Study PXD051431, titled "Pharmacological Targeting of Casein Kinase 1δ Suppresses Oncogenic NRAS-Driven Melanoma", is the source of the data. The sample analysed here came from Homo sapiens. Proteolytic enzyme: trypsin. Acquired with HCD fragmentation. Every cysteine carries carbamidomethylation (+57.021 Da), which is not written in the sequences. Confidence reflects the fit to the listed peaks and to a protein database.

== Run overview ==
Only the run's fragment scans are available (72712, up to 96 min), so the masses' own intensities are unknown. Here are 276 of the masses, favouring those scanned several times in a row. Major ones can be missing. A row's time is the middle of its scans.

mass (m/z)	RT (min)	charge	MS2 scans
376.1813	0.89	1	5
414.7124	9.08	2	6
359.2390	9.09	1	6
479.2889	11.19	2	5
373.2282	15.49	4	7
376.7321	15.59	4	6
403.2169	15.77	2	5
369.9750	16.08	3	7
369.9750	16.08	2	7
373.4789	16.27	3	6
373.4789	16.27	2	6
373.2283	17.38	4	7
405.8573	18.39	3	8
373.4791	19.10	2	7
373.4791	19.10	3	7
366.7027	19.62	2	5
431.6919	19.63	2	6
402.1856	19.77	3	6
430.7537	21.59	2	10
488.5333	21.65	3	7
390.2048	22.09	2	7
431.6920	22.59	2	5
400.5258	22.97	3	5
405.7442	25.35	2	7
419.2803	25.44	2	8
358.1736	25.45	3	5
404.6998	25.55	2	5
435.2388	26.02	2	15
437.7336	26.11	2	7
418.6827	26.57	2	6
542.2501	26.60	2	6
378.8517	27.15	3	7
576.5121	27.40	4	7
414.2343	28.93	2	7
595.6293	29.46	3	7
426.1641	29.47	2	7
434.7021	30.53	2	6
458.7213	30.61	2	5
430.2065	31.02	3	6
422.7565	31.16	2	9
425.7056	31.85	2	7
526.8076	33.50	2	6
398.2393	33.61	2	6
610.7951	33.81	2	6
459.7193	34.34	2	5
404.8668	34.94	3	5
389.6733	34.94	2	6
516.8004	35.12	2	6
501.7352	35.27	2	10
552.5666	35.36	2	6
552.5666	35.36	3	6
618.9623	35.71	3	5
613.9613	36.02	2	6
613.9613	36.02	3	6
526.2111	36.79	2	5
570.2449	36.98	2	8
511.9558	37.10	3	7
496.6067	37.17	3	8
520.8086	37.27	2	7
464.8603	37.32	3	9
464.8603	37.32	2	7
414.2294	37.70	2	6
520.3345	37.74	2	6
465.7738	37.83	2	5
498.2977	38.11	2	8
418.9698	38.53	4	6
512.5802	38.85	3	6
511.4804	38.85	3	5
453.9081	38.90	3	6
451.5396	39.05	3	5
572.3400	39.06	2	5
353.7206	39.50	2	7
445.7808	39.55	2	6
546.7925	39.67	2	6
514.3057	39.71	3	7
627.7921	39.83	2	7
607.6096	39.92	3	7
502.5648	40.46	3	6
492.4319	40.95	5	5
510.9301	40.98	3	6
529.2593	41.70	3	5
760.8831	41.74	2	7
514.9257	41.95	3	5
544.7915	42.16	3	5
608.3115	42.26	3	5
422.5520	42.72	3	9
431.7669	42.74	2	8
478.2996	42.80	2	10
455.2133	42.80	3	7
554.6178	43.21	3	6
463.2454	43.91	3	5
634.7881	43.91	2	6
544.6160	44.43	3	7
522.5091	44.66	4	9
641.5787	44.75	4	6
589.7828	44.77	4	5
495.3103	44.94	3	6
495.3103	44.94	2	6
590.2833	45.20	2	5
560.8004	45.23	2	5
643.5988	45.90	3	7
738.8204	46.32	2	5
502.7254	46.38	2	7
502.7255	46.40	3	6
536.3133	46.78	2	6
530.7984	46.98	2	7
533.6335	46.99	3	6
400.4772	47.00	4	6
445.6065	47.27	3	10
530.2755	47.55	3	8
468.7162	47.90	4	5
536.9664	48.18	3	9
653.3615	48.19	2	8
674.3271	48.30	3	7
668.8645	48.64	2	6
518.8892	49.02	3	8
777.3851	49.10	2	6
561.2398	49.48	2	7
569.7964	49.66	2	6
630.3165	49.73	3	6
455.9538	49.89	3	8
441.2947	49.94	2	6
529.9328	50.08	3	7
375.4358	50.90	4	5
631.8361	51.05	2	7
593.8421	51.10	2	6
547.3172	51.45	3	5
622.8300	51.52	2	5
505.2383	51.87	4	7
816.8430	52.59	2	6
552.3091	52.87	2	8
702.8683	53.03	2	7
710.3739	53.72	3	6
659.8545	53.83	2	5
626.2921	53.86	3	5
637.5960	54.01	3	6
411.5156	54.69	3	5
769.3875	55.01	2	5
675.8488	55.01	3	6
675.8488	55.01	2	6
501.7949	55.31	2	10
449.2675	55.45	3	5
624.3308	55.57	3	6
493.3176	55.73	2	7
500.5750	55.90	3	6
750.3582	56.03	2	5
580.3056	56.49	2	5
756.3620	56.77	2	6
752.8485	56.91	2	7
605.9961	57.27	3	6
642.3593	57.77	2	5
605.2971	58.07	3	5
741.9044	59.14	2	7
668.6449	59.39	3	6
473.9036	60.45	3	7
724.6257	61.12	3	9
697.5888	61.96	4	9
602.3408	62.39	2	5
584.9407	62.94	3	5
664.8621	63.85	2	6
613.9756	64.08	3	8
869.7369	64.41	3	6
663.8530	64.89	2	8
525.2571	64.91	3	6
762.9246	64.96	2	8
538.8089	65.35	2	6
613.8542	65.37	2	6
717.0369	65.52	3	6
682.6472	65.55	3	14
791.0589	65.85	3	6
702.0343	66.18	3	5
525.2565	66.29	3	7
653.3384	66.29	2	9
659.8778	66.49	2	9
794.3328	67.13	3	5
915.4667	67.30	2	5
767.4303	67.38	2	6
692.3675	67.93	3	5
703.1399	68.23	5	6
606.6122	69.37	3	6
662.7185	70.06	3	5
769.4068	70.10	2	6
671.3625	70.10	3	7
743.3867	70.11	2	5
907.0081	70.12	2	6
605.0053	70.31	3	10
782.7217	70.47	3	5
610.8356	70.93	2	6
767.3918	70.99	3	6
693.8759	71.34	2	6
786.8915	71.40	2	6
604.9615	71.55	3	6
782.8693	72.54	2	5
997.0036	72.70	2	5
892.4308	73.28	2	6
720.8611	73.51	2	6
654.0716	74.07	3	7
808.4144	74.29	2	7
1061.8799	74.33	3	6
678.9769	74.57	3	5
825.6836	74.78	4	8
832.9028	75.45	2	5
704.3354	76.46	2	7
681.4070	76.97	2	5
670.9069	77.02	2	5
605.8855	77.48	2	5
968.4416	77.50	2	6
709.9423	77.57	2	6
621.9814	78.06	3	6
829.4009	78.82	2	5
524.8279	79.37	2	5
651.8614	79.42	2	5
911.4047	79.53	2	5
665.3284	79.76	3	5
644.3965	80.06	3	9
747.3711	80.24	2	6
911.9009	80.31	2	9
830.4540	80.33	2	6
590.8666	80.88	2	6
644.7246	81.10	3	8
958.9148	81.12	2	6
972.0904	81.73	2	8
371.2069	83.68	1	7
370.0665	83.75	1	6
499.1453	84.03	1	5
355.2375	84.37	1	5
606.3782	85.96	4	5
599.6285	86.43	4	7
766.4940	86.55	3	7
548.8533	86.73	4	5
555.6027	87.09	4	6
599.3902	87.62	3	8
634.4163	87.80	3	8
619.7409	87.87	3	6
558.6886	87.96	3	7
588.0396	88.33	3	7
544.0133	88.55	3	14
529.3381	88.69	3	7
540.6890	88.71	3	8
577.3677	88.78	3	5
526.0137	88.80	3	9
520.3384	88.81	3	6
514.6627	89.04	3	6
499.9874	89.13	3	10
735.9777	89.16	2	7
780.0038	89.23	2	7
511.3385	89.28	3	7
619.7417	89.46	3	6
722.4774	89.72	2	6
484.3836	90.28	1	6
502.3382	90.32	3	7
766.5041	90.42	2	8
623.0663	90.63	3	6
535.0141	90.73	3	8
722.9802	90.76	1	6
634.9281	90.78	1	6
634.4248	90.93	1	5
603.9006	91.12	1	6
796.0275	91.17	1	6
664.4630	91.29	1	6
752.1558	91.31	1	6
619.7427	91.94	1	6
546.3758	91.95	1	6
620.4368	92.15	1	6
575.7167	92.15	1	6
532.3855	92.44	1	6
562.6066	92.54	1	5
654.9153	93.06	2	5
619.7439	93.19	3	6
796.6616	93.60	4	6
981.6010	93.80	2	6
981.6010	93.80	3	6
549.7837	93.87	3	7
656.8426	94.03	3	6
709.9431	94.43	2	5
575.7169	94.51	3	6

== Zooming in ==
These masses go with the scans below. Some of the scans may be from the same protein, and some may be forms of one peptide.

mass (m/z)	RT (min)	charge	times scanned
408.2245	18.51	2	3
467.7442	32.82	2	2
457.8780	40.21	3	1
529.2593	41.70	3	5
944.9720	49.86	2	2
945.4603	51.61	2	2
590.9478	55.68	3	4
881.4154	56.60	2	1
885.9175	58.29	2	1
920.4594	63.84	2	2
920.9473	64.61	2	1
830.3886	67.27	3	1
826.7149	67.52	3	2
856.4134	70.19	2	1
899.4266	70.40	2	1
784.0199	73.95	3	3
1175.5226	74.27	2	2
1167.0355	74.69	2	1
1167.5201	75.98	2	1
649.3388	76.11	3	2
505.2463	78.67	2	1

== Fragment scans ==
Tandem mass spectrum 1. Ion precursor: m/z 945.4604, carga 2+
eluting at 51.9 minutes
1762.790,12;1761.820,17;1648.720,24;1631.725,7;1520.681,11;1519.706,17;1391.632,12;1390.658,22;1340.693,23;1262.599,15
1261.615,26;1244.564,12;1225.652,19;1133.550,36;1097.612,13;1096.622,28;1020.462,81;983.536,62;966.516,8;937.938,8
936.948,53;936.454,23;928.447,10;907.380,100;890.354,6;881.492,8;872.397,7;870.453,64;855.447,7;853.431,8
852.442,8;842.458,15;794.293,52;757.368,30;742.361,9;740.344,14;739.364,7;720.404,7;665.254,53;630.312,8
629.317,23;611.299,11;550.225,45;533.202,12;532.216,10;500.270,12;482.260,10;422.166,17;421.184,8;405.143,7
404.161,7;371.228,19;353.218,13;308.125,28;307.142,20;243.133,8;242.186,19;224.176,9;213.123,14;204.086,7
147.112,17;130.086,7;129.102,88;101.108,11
Match: KLEEEQIILEDQ[+0.9840]NCK
Certainty: about even, 60%
Also possible: KLEEEQIILEDQN[+0.9840]CK (about even, 40%)
From: Myosin-9 (MYH9, P35579)
Peak annotations for the first candidate: {"a1": 101.108, "y1-H2O": 129.102, "y1-NH3": 130.086, "y1": 147.112, "b2-H2O": 224.176, "b2": 242.186, "internal LE": 243.133, "y2": 307.142, "b3-H2O": 353.218, "b3": 371.228, "y3-NH3": 404.161, "y3": 421.184, "b4-H2O": 482.260, "b4": 500.270, "y4-H2O": 532.216, "y4-NH3": 533.202, "y4": 550.225, "b5-H2O": 611.299, "b5": 629.317, "y5": 665.254, "b6-H2O": 739.364, "b6-NH3": 740.344, "b6": 757.368, "y6": 794.293, "a7": 842.458, "b7-H2O": 852.442, "b7-NH3": 853.431, "b7": 870.453, "b14 2+": 872.397, "y7-NH3": 890.354, "y7": 907.380, "precursor-H2O 2+": 936.454, "precursor-NH3 2+": 936.948, "b8-NH3": 966.516, "b8": 983.536, "y8": 1020.462, "b9": 1096.622, "y9": 1133.550, "b10": 1225.652, "y10-NH3": 1244.564, "y10": 1261.615, "b11": 1340.693, "y11": 1390.658, "y12": 1519.706, "y13-NH3": 1631.725, "y13": 1648.720, "y14": 1761.820}

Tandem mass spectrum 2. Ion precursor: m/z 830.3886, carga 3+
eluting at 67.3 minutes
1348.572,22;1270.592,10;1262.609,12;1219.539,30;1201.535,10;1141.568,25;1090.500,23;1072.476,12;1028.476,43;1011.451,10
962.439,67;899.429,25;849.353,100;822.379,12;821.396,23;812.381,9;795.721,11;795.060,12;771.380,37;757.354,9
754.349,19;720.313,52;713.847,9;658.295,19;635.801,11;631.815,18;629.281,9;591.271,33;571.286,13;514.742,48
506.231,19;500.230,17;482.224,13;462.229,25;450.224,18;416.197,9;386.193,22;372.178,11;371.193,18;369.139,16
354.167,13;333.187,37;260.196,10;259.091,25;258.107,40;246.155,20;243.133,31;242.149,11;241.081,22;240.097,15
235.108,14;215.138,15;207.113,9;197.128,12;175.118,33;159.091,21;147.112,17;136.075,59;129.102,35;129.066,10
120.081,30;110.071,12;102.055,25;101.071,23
Match: [+27.9949]-KMQQNIQELEEQLEEEESAR
Certainty: less likely, 30%
From: Myosin-9 (MYH9, P35579), if the peptide is right
Peak annotations: {"imm Q": 101.071, "imm E": 102.055, "a1": 129.102, "y1": 175.118, "internal EL-CO": 215.138, "internal QE-H2O": 240.097, "internal EE-H2O": 241.081, "internal IQ": 242.149, "internal EL": 243.133, "y2": 246.155, "internal QE": 258.107, "internal EE": 259.091, "y3": 333.187, "internal ELE-H2O": 354.167, "internal IQE": 371.193, "internal ELE": 372.178, "b6 2+": 386.193, "b3": 416.197, "b7 2+": 450.224, "y4": 462.229, "internal QELE": 500.230, "b8-NH3 2+": 506.231, "b8 2+": 514.742, "b9 2+": 571.286, "y5": 591.271, "b10 2+": 635.801, "b5": 658.295, "y6": 720.313, "b6-NH3": 754.349, "b6": 771.380, "b13-NH3 2+": 812.381, "y7": 849.353, "b7": 899.429, "y8": 962.439, "b8-NH3": 1011.451, "b8": 1028.476, "y9-H2O": 1072.476, "y9": 1090.500, "b9": 1141.568, "y10-H2O": 1201.535, "y10": 1219.539, "b10": 1270.592, "y11": 1348.572}

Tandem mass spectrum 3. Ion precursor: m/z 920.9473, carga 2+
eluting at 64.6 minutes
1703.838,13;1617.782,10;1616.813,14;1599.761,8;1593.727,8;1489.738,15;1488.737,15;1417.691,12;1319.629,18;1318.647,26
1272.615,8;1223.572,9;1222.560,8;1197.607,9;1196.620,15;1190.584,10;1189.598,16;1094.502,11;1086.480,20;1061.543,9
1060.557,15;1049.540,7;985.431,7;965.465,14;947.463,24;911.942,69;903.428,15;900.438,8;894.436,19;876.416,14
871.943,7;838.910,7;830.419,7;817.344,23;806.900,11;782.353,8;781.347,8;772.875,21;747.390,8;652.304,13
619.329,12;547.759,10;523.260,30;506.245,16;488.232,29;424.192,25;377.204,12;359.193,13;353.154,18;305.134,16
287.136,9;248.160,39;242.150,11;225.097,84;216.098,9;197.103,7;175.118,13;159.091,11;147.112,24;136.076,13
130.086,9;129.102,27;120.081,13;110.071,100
Match: HSQAVEELAEQLEQ[+0.9840]TK
Certainty: almost certain, 99%
From: Myosin-9 (MYH9, P35579)
Peak annotations: {"imm H": 110.071, "y1-H2O": 129.102, "y1-NH3": 130.086, "y1": 147.112, "a2": 197.103, "internal SQ": 216.098, "b2": 225.097, "internal QL": 242.150, "y2": 248.160, "internal SQA": 287.136, "b3": 353.154, "y3-H2O": 359.193, "y3": 377.204, "b4": 424.192, "y4-H2O": 488.232, "y4": 506.245, "b5": 523.260, "b10 2+": 547.759, "y5": 619.329, "b6": 652.304, "y6": 747.390, "b7": 781.347, "b7 isotope": 782.353, "y7": 876.416, "b8": 894.436, "precursor-H2O 2+": 911.942, "y8": 947.463, "b9": 965.465, "y9": 1060.557, "b10": 1094.502, "y10": 1189.598, "b11": 1222.560, "b11 isotope": 1223.572, "y11": 1318.647, "y12": 1417.691, "y13": 1488.737, "y13 isotope": 1489.738, "b14": 1593.727, "y14-NH3": 1599.761, "y14": 1616.813, "y15": 1703.838}

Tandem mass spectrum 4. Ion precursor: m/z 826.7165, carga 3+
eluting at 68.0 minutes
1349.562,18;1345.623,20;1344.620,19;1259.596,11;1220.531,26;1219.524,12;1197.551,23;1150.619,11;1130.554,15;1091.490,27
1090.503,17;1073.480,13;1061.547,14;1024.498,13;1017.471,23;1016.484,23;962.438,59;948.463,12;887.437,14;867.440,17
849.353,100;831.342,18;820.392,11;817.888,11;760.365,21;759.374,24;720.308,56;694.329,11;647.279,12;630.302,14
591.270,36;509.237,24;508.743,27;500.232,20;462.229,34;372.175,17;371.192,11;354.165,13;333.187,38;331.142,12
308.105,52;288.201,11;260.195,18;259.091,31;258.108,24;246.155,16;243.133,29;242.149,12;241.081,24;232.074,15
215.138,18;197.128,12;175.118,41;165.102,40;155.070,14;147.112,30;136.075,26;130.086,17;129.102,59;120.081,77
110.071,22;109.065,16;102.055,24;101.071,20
Match: KM[+15.9949]QQN[+0.9840]IQELEEQLEEEESAR
Certainty: less likely, 30%
Also possible: KM[+15.9949]QQ[+0.9840]NIQELEEQLEEEESAR (less likely, 25%); KM[+15.9949]Q[+0.9840]QNIQELEEQLEEEESAR (less likely, 25%); KM[+15.9949]QQNIQELEEQ[+0.9840]LEEEESAR (less likely, 10%)
From: Myosin-9 (MYH9, P35579)
Peak annotations for the first candidate: {"imm Q": 101.071, "imm E": 102.055, "y1": 175.118, "y2": 246.155, "y3": 333.187, "internal IQE": 371.192, "b6-NH3 2+": 372.175, "y4": 462.229, "b8-H2O 2+": 500.232, "b8 2+": 509.237, "y5": 591.270, "b10 2+": 630.302, "b5": 647.279, "y6": 720.308, "b6": 760.365, "y7-H2O": 831.342, "y7": 849.353, "y8": 962.438, "b8": 1017.471, "b17 2+": 1073.480, "y9": 1090.503, "b9": 1130.554, "y10": 1219.524, "b10": 1259.596}

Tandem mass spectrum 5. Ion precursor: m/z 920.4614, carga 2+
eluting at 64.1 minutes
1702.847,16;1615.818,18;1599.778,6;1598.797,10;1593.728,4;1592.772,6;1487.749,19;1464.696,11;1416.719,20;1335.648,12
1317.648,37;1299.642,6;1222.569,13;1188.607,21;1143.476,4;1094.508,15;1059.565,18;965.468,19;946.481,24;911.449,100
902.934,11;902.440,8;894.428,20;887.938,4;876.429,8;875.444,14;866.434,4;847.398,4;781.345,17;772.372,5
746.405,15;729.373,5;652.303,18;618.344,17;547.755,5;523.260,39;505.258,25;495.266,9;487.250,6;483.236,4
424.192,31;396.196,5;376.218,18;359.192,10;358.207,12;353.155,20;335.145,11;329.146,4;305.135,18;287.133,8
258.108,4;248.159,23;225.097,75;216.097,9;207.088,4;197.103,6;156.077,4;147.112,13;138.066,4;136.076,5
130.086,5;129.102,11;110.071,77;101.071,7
Against scan 3, this peptide measures about 0.97 Da lighter. Recurring here: that scan's b7, b8, b9, b10, b10 2+, b11, y1 and y2. Moved by the same mass: scan 3's y5 to 618.344, y6 to 746.405, y7 to 875.444, y8 to 946.481, y9 to 1059.565.
Match: HSQAVEELAEQLEQTK
Certainty: almost certain, 99%
From: Myosin-9 (MYH9, P35579)
Peak annotations: {"imm Q": 101.071, "imm H": 110.071, "y1-H2O": 129.102, "y1-NH3": 130.086, "y1": 147.112, "a2": 197.103, "b2-H2O": 207.088, "internal SQ": 216.097, "b2": 225.097, "y2": 248.159, "internal EQ": 258.108, "internal SQA": 287.133, "internal AEQ": 329.146, "b3-H2O": 335.145, "b3": 353.155, "y3-H2O": 358.207, "y3-NH3": 359.192, "y3": 376.218, "a4": 396.196, "b4": 424.192, "b9 2+": 483.236, "y4-H2O": 487.250, "a5": 495.266, "y4": 505.258, "b5": 523.260, "b10 2+": 547.755, "y5": 618.344, "b6": 652.303, "y6-NH3": 729.373, "y6": 746.405, "b7": 781.345, "b15 2+": 847.398, "a8": 866.434, "y7": 875.444, "b8": 894.428, "precursor-H2O 2+": 911.449, "y8": 946.481, "b9": 965.468, "y9": 1059.565, "b10": 1094.508, "y10": 1188.607, "b11": 1222.569, "y11-H2O": 1299.642, "y11": 1317.648, "b12": 1335.648, "y12": 1416.719, "b13": 1464.696, "y13": 1487.749, "y14-NH3": 1598.797, "y14": 1615.818, "y15": 1702.847}

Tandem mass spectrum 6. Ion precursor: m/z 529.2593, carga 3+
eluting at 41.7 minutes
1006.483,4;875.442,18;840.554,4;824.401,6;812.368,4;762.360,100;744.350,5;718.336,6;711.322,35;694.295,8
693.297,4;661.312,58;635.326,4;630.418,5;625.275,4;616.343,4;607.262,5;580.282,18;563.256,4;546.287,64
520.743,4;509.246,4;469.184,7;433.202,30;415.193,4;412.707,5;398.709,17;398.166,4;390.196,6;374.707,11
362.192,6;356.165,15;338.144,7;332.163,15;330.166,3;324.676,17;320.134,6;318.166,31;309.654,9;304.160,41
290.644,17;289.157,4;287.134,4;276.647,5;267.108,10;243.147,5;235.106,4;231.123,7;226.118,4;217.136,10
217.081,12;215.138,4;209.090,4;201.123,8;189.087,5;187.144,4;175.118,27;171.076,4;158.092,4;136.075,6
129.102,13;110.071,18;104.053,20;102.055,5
Match: NKHEAMITDLEER
Certainty: almost certain, 99%
From: Myosin-9 (MYH9, P35579)
Peak annotations: {"imm E": 102.055, "imm M": 104.053, "imm H": 110.071, "y1-NH3": 158.092, "y1": 175.118, "internal IT-CO": 187.144, "internal TD-CO": 189.087, "internal IT": 215.138, "internal TD": 217.081, "b2-NH3": 226.118, "b2": 243.147, "internal HE": 267.108, "y2-NH3": 287.134, "b5 2+": 290.644, "y2": 304.160, "internal HEA-H2O": 320.134, "internal ITD": 330.166, "internal HEA": 338.144, "b6 2+": 356.165, "b3-H2O": 362.192, "b7 2+": 412.707, "y3-H2O": 415.193, "y3": 433.202, "internal HEAM": 469.184, "b4": 509.246, "b9 2+": 520.743, "y4": 546.287, "b5-NH3": 563.256, "b5": 580.282, "y5": 661.312, "b6-NH3": 694.295, "b6": 711.322, "y6-H2O": 744.350, "y6": 762.360, "b7": 824.401, "y7": 875.442, "y8": 1006.483}

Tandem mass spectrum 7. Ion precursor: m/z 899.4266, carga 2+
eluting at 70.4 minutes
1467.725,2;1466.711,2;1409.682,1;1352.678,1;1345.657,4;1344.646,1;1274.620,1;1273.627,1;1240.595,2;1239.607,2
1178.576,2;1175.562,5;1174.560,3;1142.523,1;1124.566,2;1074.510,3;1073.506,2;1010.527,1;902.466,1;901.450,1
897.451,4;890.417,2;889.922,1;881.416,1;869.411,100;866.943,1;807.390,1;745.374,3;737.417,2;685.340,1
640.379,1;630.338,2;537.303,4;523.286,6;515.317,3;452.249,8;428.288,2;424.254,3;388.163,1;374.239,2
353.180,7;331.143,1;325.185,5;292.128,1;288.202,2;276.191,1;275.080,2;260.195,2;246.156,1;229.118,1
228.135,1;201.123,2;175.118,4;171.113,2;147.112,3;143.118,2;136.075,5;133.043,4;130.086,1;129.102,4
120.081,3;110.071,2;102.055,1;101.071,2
Match: no confident match

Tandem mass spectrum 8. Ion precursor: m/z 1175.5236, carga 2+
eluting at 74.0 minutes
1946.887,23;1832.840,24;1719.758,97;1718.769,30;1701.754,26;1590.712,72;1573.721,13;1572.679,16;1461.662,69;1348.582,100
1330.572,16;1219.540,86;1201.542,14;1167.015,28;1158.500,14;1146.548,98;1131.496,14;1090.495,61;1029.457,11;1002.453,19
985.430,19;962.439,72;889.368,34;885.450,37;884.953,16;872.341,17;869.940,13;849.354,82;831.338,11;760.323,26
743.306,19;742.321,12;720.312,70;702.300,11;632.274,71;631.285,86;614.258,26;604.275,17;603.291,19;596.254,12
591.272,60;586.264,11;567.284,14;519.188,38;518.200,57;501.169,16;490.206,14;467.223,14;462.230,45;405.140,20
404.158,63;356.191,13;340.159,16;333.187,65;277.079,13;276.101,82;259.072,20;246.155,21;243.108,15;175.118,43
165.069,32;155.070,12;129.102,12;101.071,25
Match: M[+15.9949]QQNIQ[+0.9840]ELEEQLEEEESAR
Certainty: highly likely, 95%
From: Myosin-9 (MYH9, P35579)
Peak annotations: {"imm Q": 101.071, "y1": 175.118, "internal QN": 243.108, "y2": 246.155, "b2-NH3": 259.072, "b2": 276.101, "y3": 333.187, "b3-CH4SO": 340.159, "internal QNI": 356.191, "b3": 404.158, "y4": 462.230, "a4": 490.206, "b4-NH3": 501.169, "b4": 518.200, "b5-CH4SO": 567.284, "y5": 591.272, "a5": 603.291, "b5-NH3": 614.258, "b5": 631.285, "y6-H2O": 702.300, "y6": 720.312, "b6-H2O": 742.321, "b6-NH3": 743.306, "b6": 760.323, "y7-H2O": 831.338, "y7": 849.354, "b7-NH3": 872.341, "b7": 889.368, "y8": 962.439, "b8-NH3": 985.430, "b8": 1002.453, "y17-NH3 2+": 1029.457, "y9": 1090.495, "b9": 1131.496, "precursor-NH3 2+": 1167.015, "y10": 1219.540, "y11-H2O": 1330.572, "y11": 1348.582, "y12": 1461.662, "y13": 1590.712, "y14-H2O": 1701.754, "y14": 1719.758, "y15": 1832.840, "y16": 1946.887}

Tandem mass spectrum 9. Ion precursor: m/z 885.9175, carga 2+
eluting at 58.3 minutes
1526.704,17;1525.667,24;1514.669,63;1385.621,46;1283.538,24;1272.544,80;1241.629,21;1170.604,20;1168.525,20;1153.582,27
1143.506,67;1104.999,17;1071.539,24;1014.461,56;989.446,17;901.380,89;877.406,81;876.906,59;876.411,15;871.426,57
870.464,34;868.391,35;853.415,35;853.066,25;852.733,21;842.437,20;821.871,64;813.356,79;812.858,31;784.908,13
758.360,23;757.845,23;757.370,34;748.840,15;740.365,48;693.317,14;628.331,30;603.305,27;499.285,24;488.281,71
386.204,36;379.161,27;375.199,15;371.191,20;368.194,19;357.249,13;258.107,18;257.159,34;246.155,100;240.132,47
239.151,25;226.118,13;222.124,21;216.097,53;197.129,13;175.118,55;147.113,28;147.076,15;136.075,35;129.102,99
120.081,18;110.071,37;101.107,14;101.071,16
Match: unknown

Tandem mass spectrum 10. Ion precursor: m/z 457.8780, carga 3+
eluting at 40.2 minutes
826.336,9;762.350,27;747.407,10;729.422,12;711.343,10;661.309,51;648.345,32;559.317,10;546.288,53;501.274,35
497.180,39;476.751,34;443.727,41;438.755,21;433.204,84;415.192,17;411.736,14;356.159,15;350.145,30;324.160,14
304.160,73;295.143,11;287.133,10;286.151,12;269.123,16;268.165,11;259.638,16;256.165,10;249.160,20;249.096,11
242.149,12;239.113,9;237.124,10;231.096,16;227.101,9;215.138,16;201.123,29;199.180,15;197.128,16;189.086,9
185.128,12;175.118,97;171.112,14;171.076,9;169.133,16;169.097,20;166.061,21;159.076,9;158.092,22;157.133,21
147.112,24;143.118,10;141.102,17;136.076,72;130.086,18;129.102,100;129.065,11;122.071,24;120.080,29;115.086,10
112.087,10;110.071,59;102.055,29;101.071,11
Compared with scan 6, this peptide measures about 214.14 Da lighter. Shared peaks include that scan's y1, y2, y3, y4 and y5. Moved by the same mass, divided by the ion's charge: scan 6's b6 to 497.180 (b4 here), b6 2+ to 249.096 (b4 2+ here).
Match: [+27.9949]-HEAMITDLEER
Certainty: highly likely, 90%
From: Myosin-9 (MYH9, P35579)
Peak annotations: {"imm E": 102.055, "imm H": 110.071, "imm R-NH3": 112.087, "y1-NH3": 158.092, "b1": 166.061, "y1": 175.118, "b4 2+": 249.096, "y2-H2O": 286.151, "y2-NH3": 287.133, "y2": 304.160, "b6 2+": 356.159, "y3-H2O": 415.192, "y3": 433.204, "b4": 497.180, "y4": 546.288, "y5": 661.309, "b7": 826.336}

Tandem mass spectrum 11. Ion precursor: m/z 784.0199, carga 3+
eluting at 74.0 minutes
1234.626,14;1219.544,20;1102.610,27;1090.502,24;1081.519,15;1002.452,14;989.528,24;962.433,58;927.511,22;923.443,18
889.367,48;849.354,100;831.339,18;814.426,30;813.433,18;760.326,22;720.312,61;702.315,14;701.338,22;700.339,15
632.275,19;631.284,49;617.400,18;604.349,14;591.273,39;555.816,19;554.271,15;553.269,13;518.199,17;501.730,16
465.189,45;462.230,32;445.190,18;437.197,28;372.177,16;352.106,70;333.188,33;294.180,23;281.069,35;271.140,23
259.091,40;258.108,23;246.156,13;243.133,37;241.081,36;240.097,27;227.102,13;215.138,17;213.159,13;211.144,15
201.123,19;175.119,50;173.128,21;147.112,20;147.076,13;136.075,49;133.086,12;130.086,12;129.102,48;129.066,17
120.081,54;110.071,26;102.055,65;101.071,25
Same neutral mass as scan 8, in a different charge state and at about the same time. The peaks in common include that scan's y3, y4, y5, y6, y7, y8, y9 and y10.
Match: M[+15.9949]QQNIQ[+0.9840]ELEEQLEEEESAR
Certainty: highly likely, 95%
From: Myosin-9 (MYH9, P35579)
Peak annotations: {"imm Q": 101.071, "imm E": 102.055, "y1": 175.119, "y2": 246.156, "y3": 333.188, "internal IQ[+0.9840]E": 372.177, "y4": 462.230, "b4": 518.199, "y5": 591.273, "b5": 631.284, "y6": 720.312, "b6": 760.326, "y7-H2O": 831.339, "y7": 849.354, "b7": 889.367, "y8": 962.433, "b8": 1002.452, "y9": 1090.502, "y10": 1219.544}

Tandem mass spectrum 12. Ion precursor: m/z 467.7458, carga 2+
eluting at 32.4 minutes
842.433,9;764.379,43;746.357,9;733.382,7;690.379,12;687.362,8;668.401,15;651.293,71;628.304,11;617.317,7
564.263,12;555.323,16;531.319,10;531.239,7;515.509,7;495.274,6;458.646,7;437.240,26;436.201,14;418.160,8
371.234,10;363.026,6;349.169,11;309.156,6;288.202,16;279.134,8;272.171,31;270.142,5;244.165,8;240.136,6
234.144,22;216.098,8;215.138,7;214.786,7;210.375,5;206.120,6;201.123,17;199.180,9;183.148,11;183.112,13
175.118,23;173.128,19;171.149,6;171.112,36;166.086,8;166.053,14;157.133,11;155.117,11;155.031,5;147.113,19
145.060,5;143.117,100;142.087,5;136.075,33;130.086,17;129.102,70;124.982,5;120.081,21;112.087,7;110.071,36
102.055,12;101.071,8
Match: GLLSQSDSK
Certainty: almost certain, 99%
From: Myosin-9 (MYH9, P35579)
Peak annotations: {"imm Q": 101.071, "y1-H2O": 129.102, "y1-NH3": 130.086, "a2": 143.117, "y1": 147.113, "b2": 171.112, "y2": 234.144, "y3": 349.169, "b4": 371.234, "y4": 436.201, "y5": 564.263, "y6": 651.293, "y7-H2O": 746.357, "y7": 764.379}

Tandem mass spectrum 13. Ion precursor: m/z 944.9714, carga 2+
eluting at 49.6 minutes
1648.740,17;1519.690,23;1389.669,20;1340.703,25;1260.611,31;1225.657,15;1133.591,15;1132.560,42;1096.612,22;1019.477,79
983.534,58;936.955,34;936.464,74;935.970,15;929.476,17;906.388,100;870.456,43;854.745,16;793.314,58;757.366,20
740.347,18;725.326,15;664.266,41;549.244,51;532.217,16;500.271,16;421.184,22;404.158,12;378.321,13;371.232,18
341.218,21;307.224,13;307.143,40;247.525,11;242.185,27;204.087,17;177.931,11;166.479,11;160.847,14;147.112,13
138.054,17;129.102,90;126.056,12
Match: KLEEEQIILEDQNCK
Certainty: almost certain, 99%
From: Myosin-9 (MYH9, P35579)
Peak annotations: {"y1-H2O": 129.102, "y1": 147.112, "b2": 242.185, "y2": 307.143, "b3": 371.232, "y3-NH3": 404.158, "y3": 421.184, "b4": 500.271, "y4-NH3": 532.217, "y4": 549.244, "y5": 664.266, "b6-NH3": 740.347, "b6": 757.366, "y6": 793.314, "b7": 870.456, "y7": 906.388, "precursor-H2O 2+": 935.970, "precursor-NH3 2+": 936.464, "b8": 983.534, "y8": 1019.477, "b9": 1096.612, "y9": 1132.560, "b10": 1225.657, "y10": 1260.611, "b11": 1340.703, "y11": 1389.669}

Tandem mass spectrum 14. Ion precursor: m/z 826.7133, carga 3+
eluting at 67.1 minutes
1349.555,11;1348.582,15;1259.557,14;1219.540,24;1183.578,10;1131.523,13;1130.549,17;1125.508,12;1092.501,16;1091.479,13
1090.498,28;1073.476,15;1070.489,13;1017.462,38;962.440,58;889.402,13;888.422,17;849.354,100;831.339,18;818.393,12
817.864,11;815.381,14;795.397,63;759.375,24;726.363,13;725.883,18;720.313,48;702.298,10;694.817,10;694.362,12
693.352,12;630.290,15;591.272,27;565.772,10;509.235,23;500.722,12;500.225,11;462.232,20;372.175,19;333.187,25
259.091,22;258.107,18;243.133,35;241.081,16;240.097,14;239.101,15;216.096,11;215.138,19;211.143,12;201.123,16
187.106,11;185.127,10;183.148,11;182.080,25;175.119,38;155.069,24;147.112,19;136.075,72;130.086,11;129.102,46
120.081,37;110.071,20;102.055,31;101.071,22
Relative to scan 11, the neutral mass is about 128.08 Da heavier. The peaks in common include that scan's y3, y4, y5, y6, y7, y8, y9 and y10. Moved by the same mass: scan 11's b5 to 759.375 (b6 here), b6 to 888.422 (b7 here), b7 to 1017.462 (b8 here), b8 to 1130.549 (b9 here).
Match: KM[+15.9949]QQNIQ[+0.9840]ELEEQLEEEESAR
Certainty: more likely than not, 80%
Also possible: KM[+15.9949]QQN[+0.9840]IQELEEQLEEEESAR (less likely, 5%); KM[+15.9949]QQ[+0.9840]NIQELEEQLEEEESAR (less likely, 5%)
From: Myosin-9 (MYH9, P35579)
Peak annotations for the first candidate: {"imm Q": 101.071, "imm E": 102.055, "y1": 175.119, "internal IQ[+0.9840]-CO": 215.138, "internal EQ-H2O": 240.097, "internal Q[+0.9840]E-H2O": 241.081, "internal IQ[+0.9840]": 243.133, "internal EQ": 258.107, "internal Q[+0.9840]E": 259.091, "y3": 333.187, "internal IQ[+0.9840]E": 372.175, "y4": 462.232, "b8-H2O 2+": 500.225, "b8-NH3 2+": 500.722, "b8 2+": 509.235, "b9 2+": 565.772, "y5": 591.272, "b11 2+": 694.817, "y6-H2O": 702.298, "y6": 720.313, "b6": 759.375, "y7-H2O": 831.339, "y7": 849.354, "b7": 888.422, "y8": 962.440, "b8": 1017.462, "b17 2+": 1073.476, "y9": 1090.498, "b9": 1130.549, "y10": 1219.540, "y11": 1348.582}

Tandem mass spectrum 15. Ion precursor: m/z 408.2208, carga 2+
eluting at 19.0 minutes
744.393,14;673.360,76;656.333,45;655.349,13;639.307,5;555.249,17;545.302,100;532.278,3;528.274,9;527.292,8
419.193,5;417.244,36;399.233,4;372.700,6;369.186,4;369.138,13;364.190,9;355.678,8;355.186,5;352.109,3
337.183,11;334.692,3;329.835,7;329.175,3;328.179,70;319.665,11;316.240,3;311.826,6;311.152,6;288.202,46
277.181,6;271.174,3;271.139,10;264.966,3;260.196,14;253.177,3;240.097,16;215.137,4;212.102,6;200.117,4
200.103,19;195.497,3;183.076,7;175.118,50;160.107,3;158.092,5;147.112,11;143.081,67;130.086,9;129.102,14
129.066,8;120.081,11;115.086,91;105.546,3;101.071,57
Match: AAQQELR
Certainty: almost certain, 99%
From: Myosin-9 (MYH9, P35579) (or a close relative)
Peak annotations: {"imm Q": 101.071, "a2": 115.086, "b2": 143.081, "y1-NH3": 158.092, "y1": 175.118, "internal AQ": 200.103, "b3": 271.139, "y2-NH3": 271.174, "y2": 288.202, "y5-H2O 2+": 328.179, "y5 2+": 337.183, "y6-NH3 2+": 364.190, "y6 2+": 372.700, "y3-H2O": 399.233, "y3": 417.244, "y4-H2O": 527.292, "y4-NH3": 528.274, "y4": 545.302, "y5-H2O": 655.349, "y5-NH3": 656.333, "y5": 673.360, "y6": 744.393}

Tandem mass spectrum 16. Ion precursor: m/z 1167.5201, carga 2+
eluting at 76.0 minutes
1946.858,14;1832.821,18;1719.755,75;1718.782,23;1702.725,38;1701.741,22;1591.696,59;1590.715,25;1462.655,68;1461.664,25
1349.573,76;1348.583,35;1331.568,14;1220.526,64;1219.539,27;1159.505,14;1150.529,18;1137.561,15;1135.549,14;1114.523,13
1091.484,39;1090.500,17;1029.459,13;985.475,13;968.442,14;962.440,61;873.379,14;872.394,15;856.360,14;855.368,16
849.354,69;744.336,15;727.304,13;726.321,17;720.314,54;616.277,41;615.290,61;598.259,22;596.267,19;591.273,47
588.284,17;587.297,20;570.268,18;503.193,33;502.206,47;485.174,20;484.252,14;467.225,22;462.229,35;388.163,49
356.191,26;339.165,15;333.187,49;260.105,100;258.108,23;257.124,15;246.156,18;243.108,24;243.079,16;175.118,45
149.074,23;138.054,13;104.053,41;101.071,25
Against scan 8, the neutral mass is about 16.01 Da lighter. Recurring here: that scan's y3, y4, y5, y6, y7, y8, y14 and y15. Shifted by that mass: that scan's b4 to 502.206, b5 to 615.290.
Match: MQQNIQELEEQ[+0.9840]LEEEESAR
Certainty: almost certain, 98%
From: Myosin-9 (MYH9, P35579)
Peak annotations: {"imm Q": 101.071, "imm M": 104.053, "y1": 175.118, "b2-NH3": 243.079, "internal QN": 243.108, "y2": 246.156, "internal QQ": 257.124, "internal QE": 258.108, "b2": 260.105, "y3": 333.187, "internal QNI": 356.191, "b3": 388.163, "y4": 462.229, "internal QQNI": 484.252, "b4": 502.206, "a5": 587.297, "y5": 591.273, "b5-NH3": 598.259, "b5": 615.290, "y6": 720.314, "b6-NH3": 726.321, "y7": 849.354, "b7-NH3": 855.368, "b7": 872.394, "y8": 962.440, "b8-NH3": 968.442, "b8": 985.475, "y17-NH3 2+": 1029.459, "y9": 1091.484, "b9": 1114.523, "y10": 1220.526, "y11-H2O": 1331.568, "y11": 1349.573, "y12": 1462.655, "y13": 1591.696, "y14-H2O": 1701.741, "y14-NH3": 1702.725, "y14": 1719.755, "y15": 1832.821}

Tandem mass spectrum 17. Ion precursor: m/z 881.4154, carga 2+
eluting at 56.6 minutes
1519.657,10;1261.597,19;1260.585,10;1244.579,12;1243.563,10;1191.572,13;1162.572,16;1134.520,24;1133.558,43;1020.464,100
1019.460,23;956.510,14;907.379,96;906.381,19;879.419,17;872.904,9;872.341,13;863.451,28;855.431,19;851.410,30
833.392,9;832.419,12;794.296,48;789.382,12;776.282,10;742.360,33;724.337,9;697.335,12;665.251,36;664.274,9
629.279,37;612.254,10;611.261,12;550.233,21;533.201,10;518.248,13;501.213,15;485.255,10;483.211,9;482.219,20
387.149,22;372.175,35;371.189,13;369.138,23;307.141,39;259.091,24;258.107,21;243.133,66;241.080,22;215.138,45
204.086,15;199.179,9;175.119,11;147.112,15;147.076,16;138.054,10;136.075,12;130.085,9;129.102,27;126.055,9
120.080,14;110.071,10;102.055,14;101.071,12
Match: LEEEQIILEDQN[+0.9840]CK
Certainty: highly likely, 90%
Also possible: LEEEQIILEDQ[+0.9840]NCK (less likely, 5%)
From: Myosin-9 (MYH9, P35579)
Peak annotations for the first candidate: {"imm Q": 101.071, "imm E": 102.055, "y1-H2O": 129.102, "y1-NH3": 130.085, "y1": 147.112, "a2": 215.138, "internal EE-H2O": 241.080, "b2": 243.133, "internal EQ": 258.107, "internal EE": 259.091, "y2": 307.141, "internal EEQ-H2O": 369.138, "internal EQI": 371.189, "b3": 372.175, "internal EEQ": 387.149, "b4-H2O": 483.211, "b4": 501.213, "y4-NH3": 533.201, "y4": 550.233, "b5-H2O": 611.261, "b5-NH3": 612.254, "b5": 629.279, "y5": 665.251, "b6-H2O": 724.337, "b6": 742.360, "y6-H2O": 776.282, "y6": 794.296, "b7": 855.431, "precursor-NH3 2+": 872.904, "y7": 907.379, "y8": 1020.464, "y9": 1133.558, "y10-NH3": 1244.579, "y10": 1261.597}

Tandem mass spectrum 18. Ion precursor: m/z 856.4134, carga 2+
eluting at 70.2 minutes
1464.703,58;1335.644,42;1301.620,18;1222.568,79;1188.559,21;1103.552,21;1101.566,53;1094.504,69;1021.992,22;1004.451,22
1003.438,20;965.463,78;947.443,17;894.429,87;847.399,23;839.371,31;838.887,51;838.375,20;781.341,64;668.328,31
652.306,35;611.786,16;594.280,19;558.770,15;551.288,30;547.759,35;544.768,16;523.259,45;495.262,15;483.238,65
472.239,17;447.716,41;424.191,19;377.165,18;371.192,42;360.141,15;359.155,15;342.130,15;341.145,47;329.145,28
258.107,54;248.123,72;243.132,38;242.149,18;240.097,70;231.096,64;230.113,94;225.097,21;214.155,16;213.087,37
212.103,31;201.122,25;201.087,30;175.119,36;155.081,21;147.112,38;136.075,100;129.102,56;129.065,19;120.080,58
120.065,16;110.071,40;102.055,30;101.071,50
Against scan 5, the neutral mass is about 128.10 Da lighter. The peaks in common include scan 5's b8, b9, b9 2+, b10, b10 2+, b11, b12 and b13. Moved by the same mass: that scan's y2 to 120.065 (y1 here), y3 to 248.123 (y2 here), y4 to 377.165 (y3 here).
Match: HSQAVEELAEQLEQT
Certainty: almost certain, 99%
From: Myosin-9 (MYH9, P35579)
Peak annotations: {"imm Q": 101.071, "y1-H2O": 102.055, "imm H": 110.071, "y1": 120.065, "internal AE": 201.087, "internal QL-CO": 214.155, "b2": 225.097, "y2-H2O": 230.113, "y2-NH3": 231.096, "internal EQ-H2O": 240.097, "internal QL": 242.149, "internal EL": 243.132, "y2": 248.123, "internal EQ": 258.107, "internal AEQ": 329.145, "y3-H2O": 359.155, "y3-NH3": 360.141, "internal EQL": 371.192, "y3": 377.165, "b4": 424.191, "b8 2+": 447.716, "y4-H2O": 472.239, "b9 2+": 483.238, "a5": 495.262, "b5": 523.259, "b10 2+": 547.759, "b11 2+": 611.786, "b6": 652.306, "b12 2+": 668.328, "b7": 781.341, "precursor-H2O 2+": 847.399, "b8": 894.429, "b9-H2O": 947.443, "b9": 965.463, "b10": 1094.504, "b11": 1222.568, "b12": 1335.644, "b13": 1464.703}

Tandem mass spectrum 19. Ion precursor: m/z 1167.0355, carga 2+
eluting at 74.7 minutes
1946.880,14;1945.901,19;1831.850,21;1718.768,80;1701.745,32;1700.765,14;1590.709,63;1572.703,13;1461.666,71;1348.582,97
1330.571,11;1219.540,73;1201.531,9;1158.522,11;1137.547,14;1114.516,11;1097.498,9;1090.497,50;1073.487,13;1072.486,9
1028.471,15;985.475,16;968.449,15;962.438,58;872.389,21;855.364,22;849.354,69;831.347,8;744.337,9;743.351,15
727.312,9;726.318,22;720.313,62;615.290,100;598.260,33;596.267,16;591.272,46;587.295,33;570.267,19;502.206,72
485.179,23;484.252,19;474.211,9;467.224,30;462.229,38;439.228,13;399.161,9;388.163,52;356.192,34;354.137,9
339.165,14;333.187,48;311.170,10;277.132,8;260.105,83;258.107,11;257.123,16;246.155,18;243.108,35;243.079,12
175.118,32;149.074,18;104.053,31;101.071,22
Relative to scan 16, the neutral mass is about 0.97 Da lighter. The peaks in common include scan 16's y1, y2, y3, y4, y5, y6, y7 and y8. Moved by the same mass: that scan's y9 to 1090.497, y10 to 1219.540, y11 to 1348.582, y12 to 1461.666, y13 to 1590.709.
Match: MQQNIQELEEQLEEEESAR
Certainty: almost certain, 99%
From: Myosin-9 (MYH9, P35579)
Peak annotations: {"imm Q": 101.071, "imm M": 104.053, "y1": 175.118, "b2-NH3": 243.079, "internal QN": 243.108, "y2": 246.155, "internal QQ": 257.123, "internal QE": 258.107, "b2": 260.105, "y3": 333.187, "internal QNI": 356.192, "b3": 388.163, "y4": 462.229, "a4": 474.211, "internal QQNI": 484.252, "b4-NH3": 485.179, "b4": 502.206, "a5": 587.295, "y5": 591.272, "b5-NH3": 598.260, "b5": 615.290, "y6": 720.313, "b6-NH3": 726.318, "b6": 743.351, "y7-H2O": 831.347, "y7": 849.354, "b7-NH3": 855.364, "b7": 872.389, "y8": 962.438, "b8-NH3": 968.449, "b8": 985.475, "y17-H2O 2+": 1028.471, "y9-H2O": 1072.486, "y9": 1090.497, "b9-NH3": 1097.498, "b9": 1114.516, "precursor-NH3 2+": 1158.522, "y10-H2O": 1201.531, "y10": 1219.540, "y11-H2O": 1330.571, "y11": 1348.582, "y12": 1461.666, "y13-H2O": 1572.703, "y13": 1590.709, "y14-H2O": 1700.765, "y14-NH3": 1701.745, "y14": 1718.768, "y15": 1831.850, "y16": 1945.901}

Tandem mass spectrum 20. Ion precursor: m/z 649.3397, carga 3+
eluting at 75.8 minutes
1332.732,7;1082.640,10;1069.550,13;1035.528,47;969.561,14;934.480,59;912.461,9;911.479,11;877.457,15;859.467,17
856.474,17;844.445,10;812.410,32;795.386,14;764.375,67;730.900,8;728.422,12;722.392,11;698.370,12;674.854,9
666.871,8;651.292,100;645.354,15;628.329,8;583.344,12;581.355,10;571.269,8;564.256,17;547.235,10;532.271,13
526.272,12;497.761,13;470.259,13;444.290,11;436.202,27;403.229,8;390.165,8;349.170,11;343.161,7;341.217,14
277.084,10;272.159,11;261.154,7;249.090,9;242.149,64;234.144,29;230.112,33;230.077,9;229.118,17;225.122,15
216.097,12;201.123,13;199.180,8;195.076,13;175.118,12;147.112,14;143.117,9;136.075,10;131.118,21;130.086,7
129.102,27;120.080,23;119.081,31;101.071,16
Relative to scan 12, this peptide measures about 1011.52 Da heavier. Shared peaks include that scan's y1, y2, y3, y4, y5, y6 and y7.
Match: LQVELDNVTGLLSQSDSK
Certainty: almost certain, 99%
From: Myosin-9 (MYH9, P35579)
Peak annotations: {"imm Q": 101.071, "y1-H2O": 129.102, "y1-NH3": 130.086, "y1": 147.112, "internal VT": 201.123, "internal SQ": 216.097, "b2-NH3": 225.122, "internal VE": 229.118, "internal DN": 230.077, "y2": 234.144, "b2": 242.149, "internal TGL": 272.159, "b3": 341.217, "internal LDN": 343.161, "y3": 349.170, "y4": 436.202, "b4": 470.259, "y5-NH3": 547.235, "y5": 564.256, "b5": 583.344, "y6": 651.292, "b6": 698.370, "y7": 764.375, "b7-NH3": 795.386, "b7": 812.410, "y8": 877.457, "b8": 911.479, "y9": 934.480, "y10": 1035.528, "b10": 1069.550}

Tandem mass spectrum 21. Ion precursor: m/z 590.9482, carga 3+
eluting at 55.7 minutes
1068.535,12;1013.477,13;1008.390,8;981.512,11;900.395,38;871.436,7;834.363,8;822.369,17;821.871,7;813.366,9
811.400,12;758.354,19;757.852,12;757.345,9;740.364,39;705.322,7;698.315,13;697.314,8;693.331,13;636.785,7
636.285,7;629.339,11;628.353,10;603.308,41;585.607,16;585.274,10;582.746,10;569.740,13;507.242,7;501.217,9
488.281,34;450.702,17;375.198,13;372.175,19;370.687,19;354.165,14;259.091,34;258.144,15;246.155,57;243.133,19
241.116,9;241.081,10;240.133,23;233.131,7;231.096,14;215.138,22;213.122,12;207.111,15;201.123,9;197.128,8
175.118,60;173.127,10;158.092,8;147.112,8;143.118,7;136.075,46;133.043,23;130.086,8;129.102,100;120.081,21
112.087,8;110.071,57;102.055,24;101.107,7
Match: KQ[+0.9840]ELEEICHDLEAR
Certainty: almost certain, 99%
From: Myosin-9 (MYH9, P35579)
Peak annotations: {"a1": 101.107, "imm E": 102.055, "imm H": 110.071, "imm R-NH3": 112.087, "imm C(cam)": 133.043, "y1-NH3": 158.092, "y1": 175.118, "internal EL-CO": 215.138, "internal Q[+0.9840]E-CO": 231.096, "b2-H2O": 240.133, "internal Q[+0.9840]E-H2O": 241.081, "b2-NH3": 241.116, "internal EL": 243.133, "y2": 246.155, "b2": 258.144, "internal Q[+0.9840]E": 259.091, "internal Q[+0.9840]EL-H2O": 354.165, "y6 2+": 370.687, "internal Q[+0.9840]EL": 372.175, "y3": 375.198, "y7 2+": 450.702, "y4": 488.281, "internal Q[+0.9840]ELE": 501.217, "y8 2+": 507.242, "precursor-NH3 3+": 585.274, "precursor-NH3 3+ isotope": 585.607, "y5": 603.308, "y10 2+": 636.285, "y10 2+ isotope": 636.785, "y6": 740.364, "y12 2+": 757.345, "y12 2+ isotope": 757.852, "b6": 758.354, "y13 2+": 821.871, "b7": 871.436, "y7": 900.395, "y8": 1013.477}

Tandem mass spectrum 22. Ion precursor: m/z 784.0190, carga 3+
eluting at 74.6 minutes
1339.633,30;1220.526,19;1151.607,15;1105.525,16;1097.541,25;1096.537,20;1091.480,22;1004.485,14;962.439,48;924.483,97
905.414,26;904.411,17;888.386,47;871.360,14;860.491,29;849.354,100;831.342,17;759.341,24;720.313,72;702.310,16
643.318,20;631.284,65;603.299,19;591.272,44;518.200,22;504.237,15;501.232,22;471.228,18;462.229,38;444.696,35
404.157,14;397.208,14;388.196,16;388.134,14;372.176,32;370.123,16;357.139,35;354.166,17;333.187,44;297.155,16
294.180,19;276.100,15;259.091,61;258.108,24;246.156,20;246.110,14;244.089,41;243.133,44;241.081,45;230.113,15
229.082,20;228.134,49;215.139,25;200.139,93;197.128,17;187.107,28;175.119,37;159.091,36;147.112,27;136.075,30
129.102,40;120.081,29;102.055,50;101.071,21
The same neutral mass as scan 8, in a different charge state. A modification may sit on another residue here, which would move the fragments between the two sites. Recurring here: scan 8's y1, y2, y3, y4, y5, y6, y7 and y8.
Match: M[+15.9949]QQNIQELEEQ[+0.9840]LEEEESAR
Certainty: almost certain, 98%
From: Myosin-9 (MYH9, P35579)
Peak annotations: {"imm Q": 101.071, "imm E": 102.055, "y1": 175.119, "y2": 246.156, "b2": 276.100, "y3": 333.187, "internal ELE-H2O": 354.166, "internal EEQ[+0.9840]-H2O": 370.123, "internal ELE": 372.176, "internal EEQ[+0.9840]": 388.134, "b3": 404.157, "y4": 462.229, "b4": 518.200, "y5": 591.272, "b5": 631.284, "y6": 720.313, "b6": 759.341, "y7-H2O": 831.342, "y7": 849.354, "b7-NH3": 871.360, "b7": 888.386, "y8": 962.439, "y9": 1091.480, "y10": 1220.526}

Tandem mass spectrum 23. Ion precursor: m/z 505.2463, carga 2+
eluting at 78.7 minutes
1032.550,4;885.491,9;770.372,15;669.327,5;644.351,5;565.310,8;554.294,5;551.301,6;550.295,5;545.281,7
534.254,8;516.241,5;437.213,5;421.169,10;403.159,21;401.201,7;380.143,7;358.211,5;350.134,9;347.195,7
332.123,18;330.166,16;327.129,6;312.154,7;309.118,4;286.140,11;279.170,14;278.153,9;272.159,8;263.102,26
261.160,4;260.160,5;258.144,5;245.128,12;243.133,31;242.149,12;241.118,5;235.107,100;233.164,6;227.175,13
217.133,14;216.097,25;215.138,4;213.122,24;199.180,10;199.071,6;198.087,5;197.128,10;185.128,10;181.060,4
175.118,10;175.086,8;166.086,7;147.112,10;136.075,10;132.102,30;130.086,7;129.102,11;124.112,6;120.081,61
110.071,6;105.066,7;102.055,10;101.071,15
Match: DFSALESQL
Certainty: almost certain, 99%
From: Myosin-9 (MYH9, P35579)
Peak annotations: {"imm Q": 101.071, "imm E": 102.055, "imm F": 120.081, "y1": 132.102, "internal AL": 185.128, "internal SQ-H2O": 198.087, "internal SQ": 216.097, "a2": 235.107, "y2-H2O": 242.149, "y2-NH3": 243.133, "y2": 260.160, "b2": 263.102, "internal SAL": 272.159, "y3-NH3": 330.166, "b3-H2O": 332.123, "y3": 347.195, "b3": 350.134, "internal SALE": 401.201, "b4-H2O": 403.159, "b4": 421.169, "b5-H2O": 516.241, "b5": 534.254}

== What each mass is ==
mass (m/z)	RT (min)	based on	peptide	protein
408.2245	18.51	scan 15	AAQQELR	MYH9 (or a close relative)
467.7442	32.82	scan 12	GLLSQSDSK	MYH9
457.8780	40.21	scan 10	[+27.9949]-HEAMITDLEER	MYH9
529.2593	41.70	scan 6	NKHEAMITDLEER	MYH9
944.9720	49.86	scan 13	KLEEEQIILEDQNCK	MYH9
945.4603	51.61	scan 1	KLEEEQIILEDQ[+0.9840]NCK (site uncertain)	MYH9
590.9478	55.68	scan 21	KQ[+0.9840]ELEEICHDLEAR	MYH9
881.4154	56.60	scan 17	LEEEQIILEDQN[+0.9840]CK (site uncertain)	MYH9
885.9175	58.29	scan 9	no label	-
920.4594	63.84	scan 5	HSQAVEELAEQLEQTK	MYH9
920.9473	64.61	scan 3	HSQAVEELAEQLEQ[+0.9840]TK	MYH9
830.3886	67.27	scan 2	[+27.9949]-KMQQNIQELEEQLEEEESAR (only a guess)	MYH9, if the peptide is right
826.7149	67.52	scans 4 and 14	KM[+15.9949]QQNIQ[+0.9840]ELEEQLEEEESAR (site uncertain)	MYH9
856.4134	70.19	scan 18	HSQAVEELAEQLEQT	MYH9
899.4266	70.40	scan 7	no label	-
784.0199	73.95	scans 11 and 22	M[+15.9949]QQNIQELEEQ[+0.9840]LEEEESAR	MYH9
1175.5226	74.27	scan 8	M[+15.9949]QQNIQ[+0.9840]ELEEQLEEEESAR	MYH9
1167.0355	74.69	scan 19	MQQNIQELEEQLEEEESAR	MYH9
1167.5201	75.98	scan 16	MQQNIQELEEQ[+0.9840]LEEEESAR	MYH9
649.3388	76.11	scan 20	LQVELDNVTGLLSQSDSK	MYH9
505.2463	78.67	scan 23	DFSALESQL	MYH9

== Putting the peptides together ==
- Scans 1, 3, 4, 5, 6, 8, 10, 11, 12, 13, 14, 15, 16, 17, 18, 19, 20, 21, 22 and 23: 13 peptides of Myosin-9 (MYH9, P35579). These scans cover residues 910-923, 940-959, 975-989, 1023-1035, 1156-1162, 1194-1209, 1278-1295 and 1302-1310 of its 1960 residues. 1 of the peptides could also come from a close relative. Scan 2 may belong here too.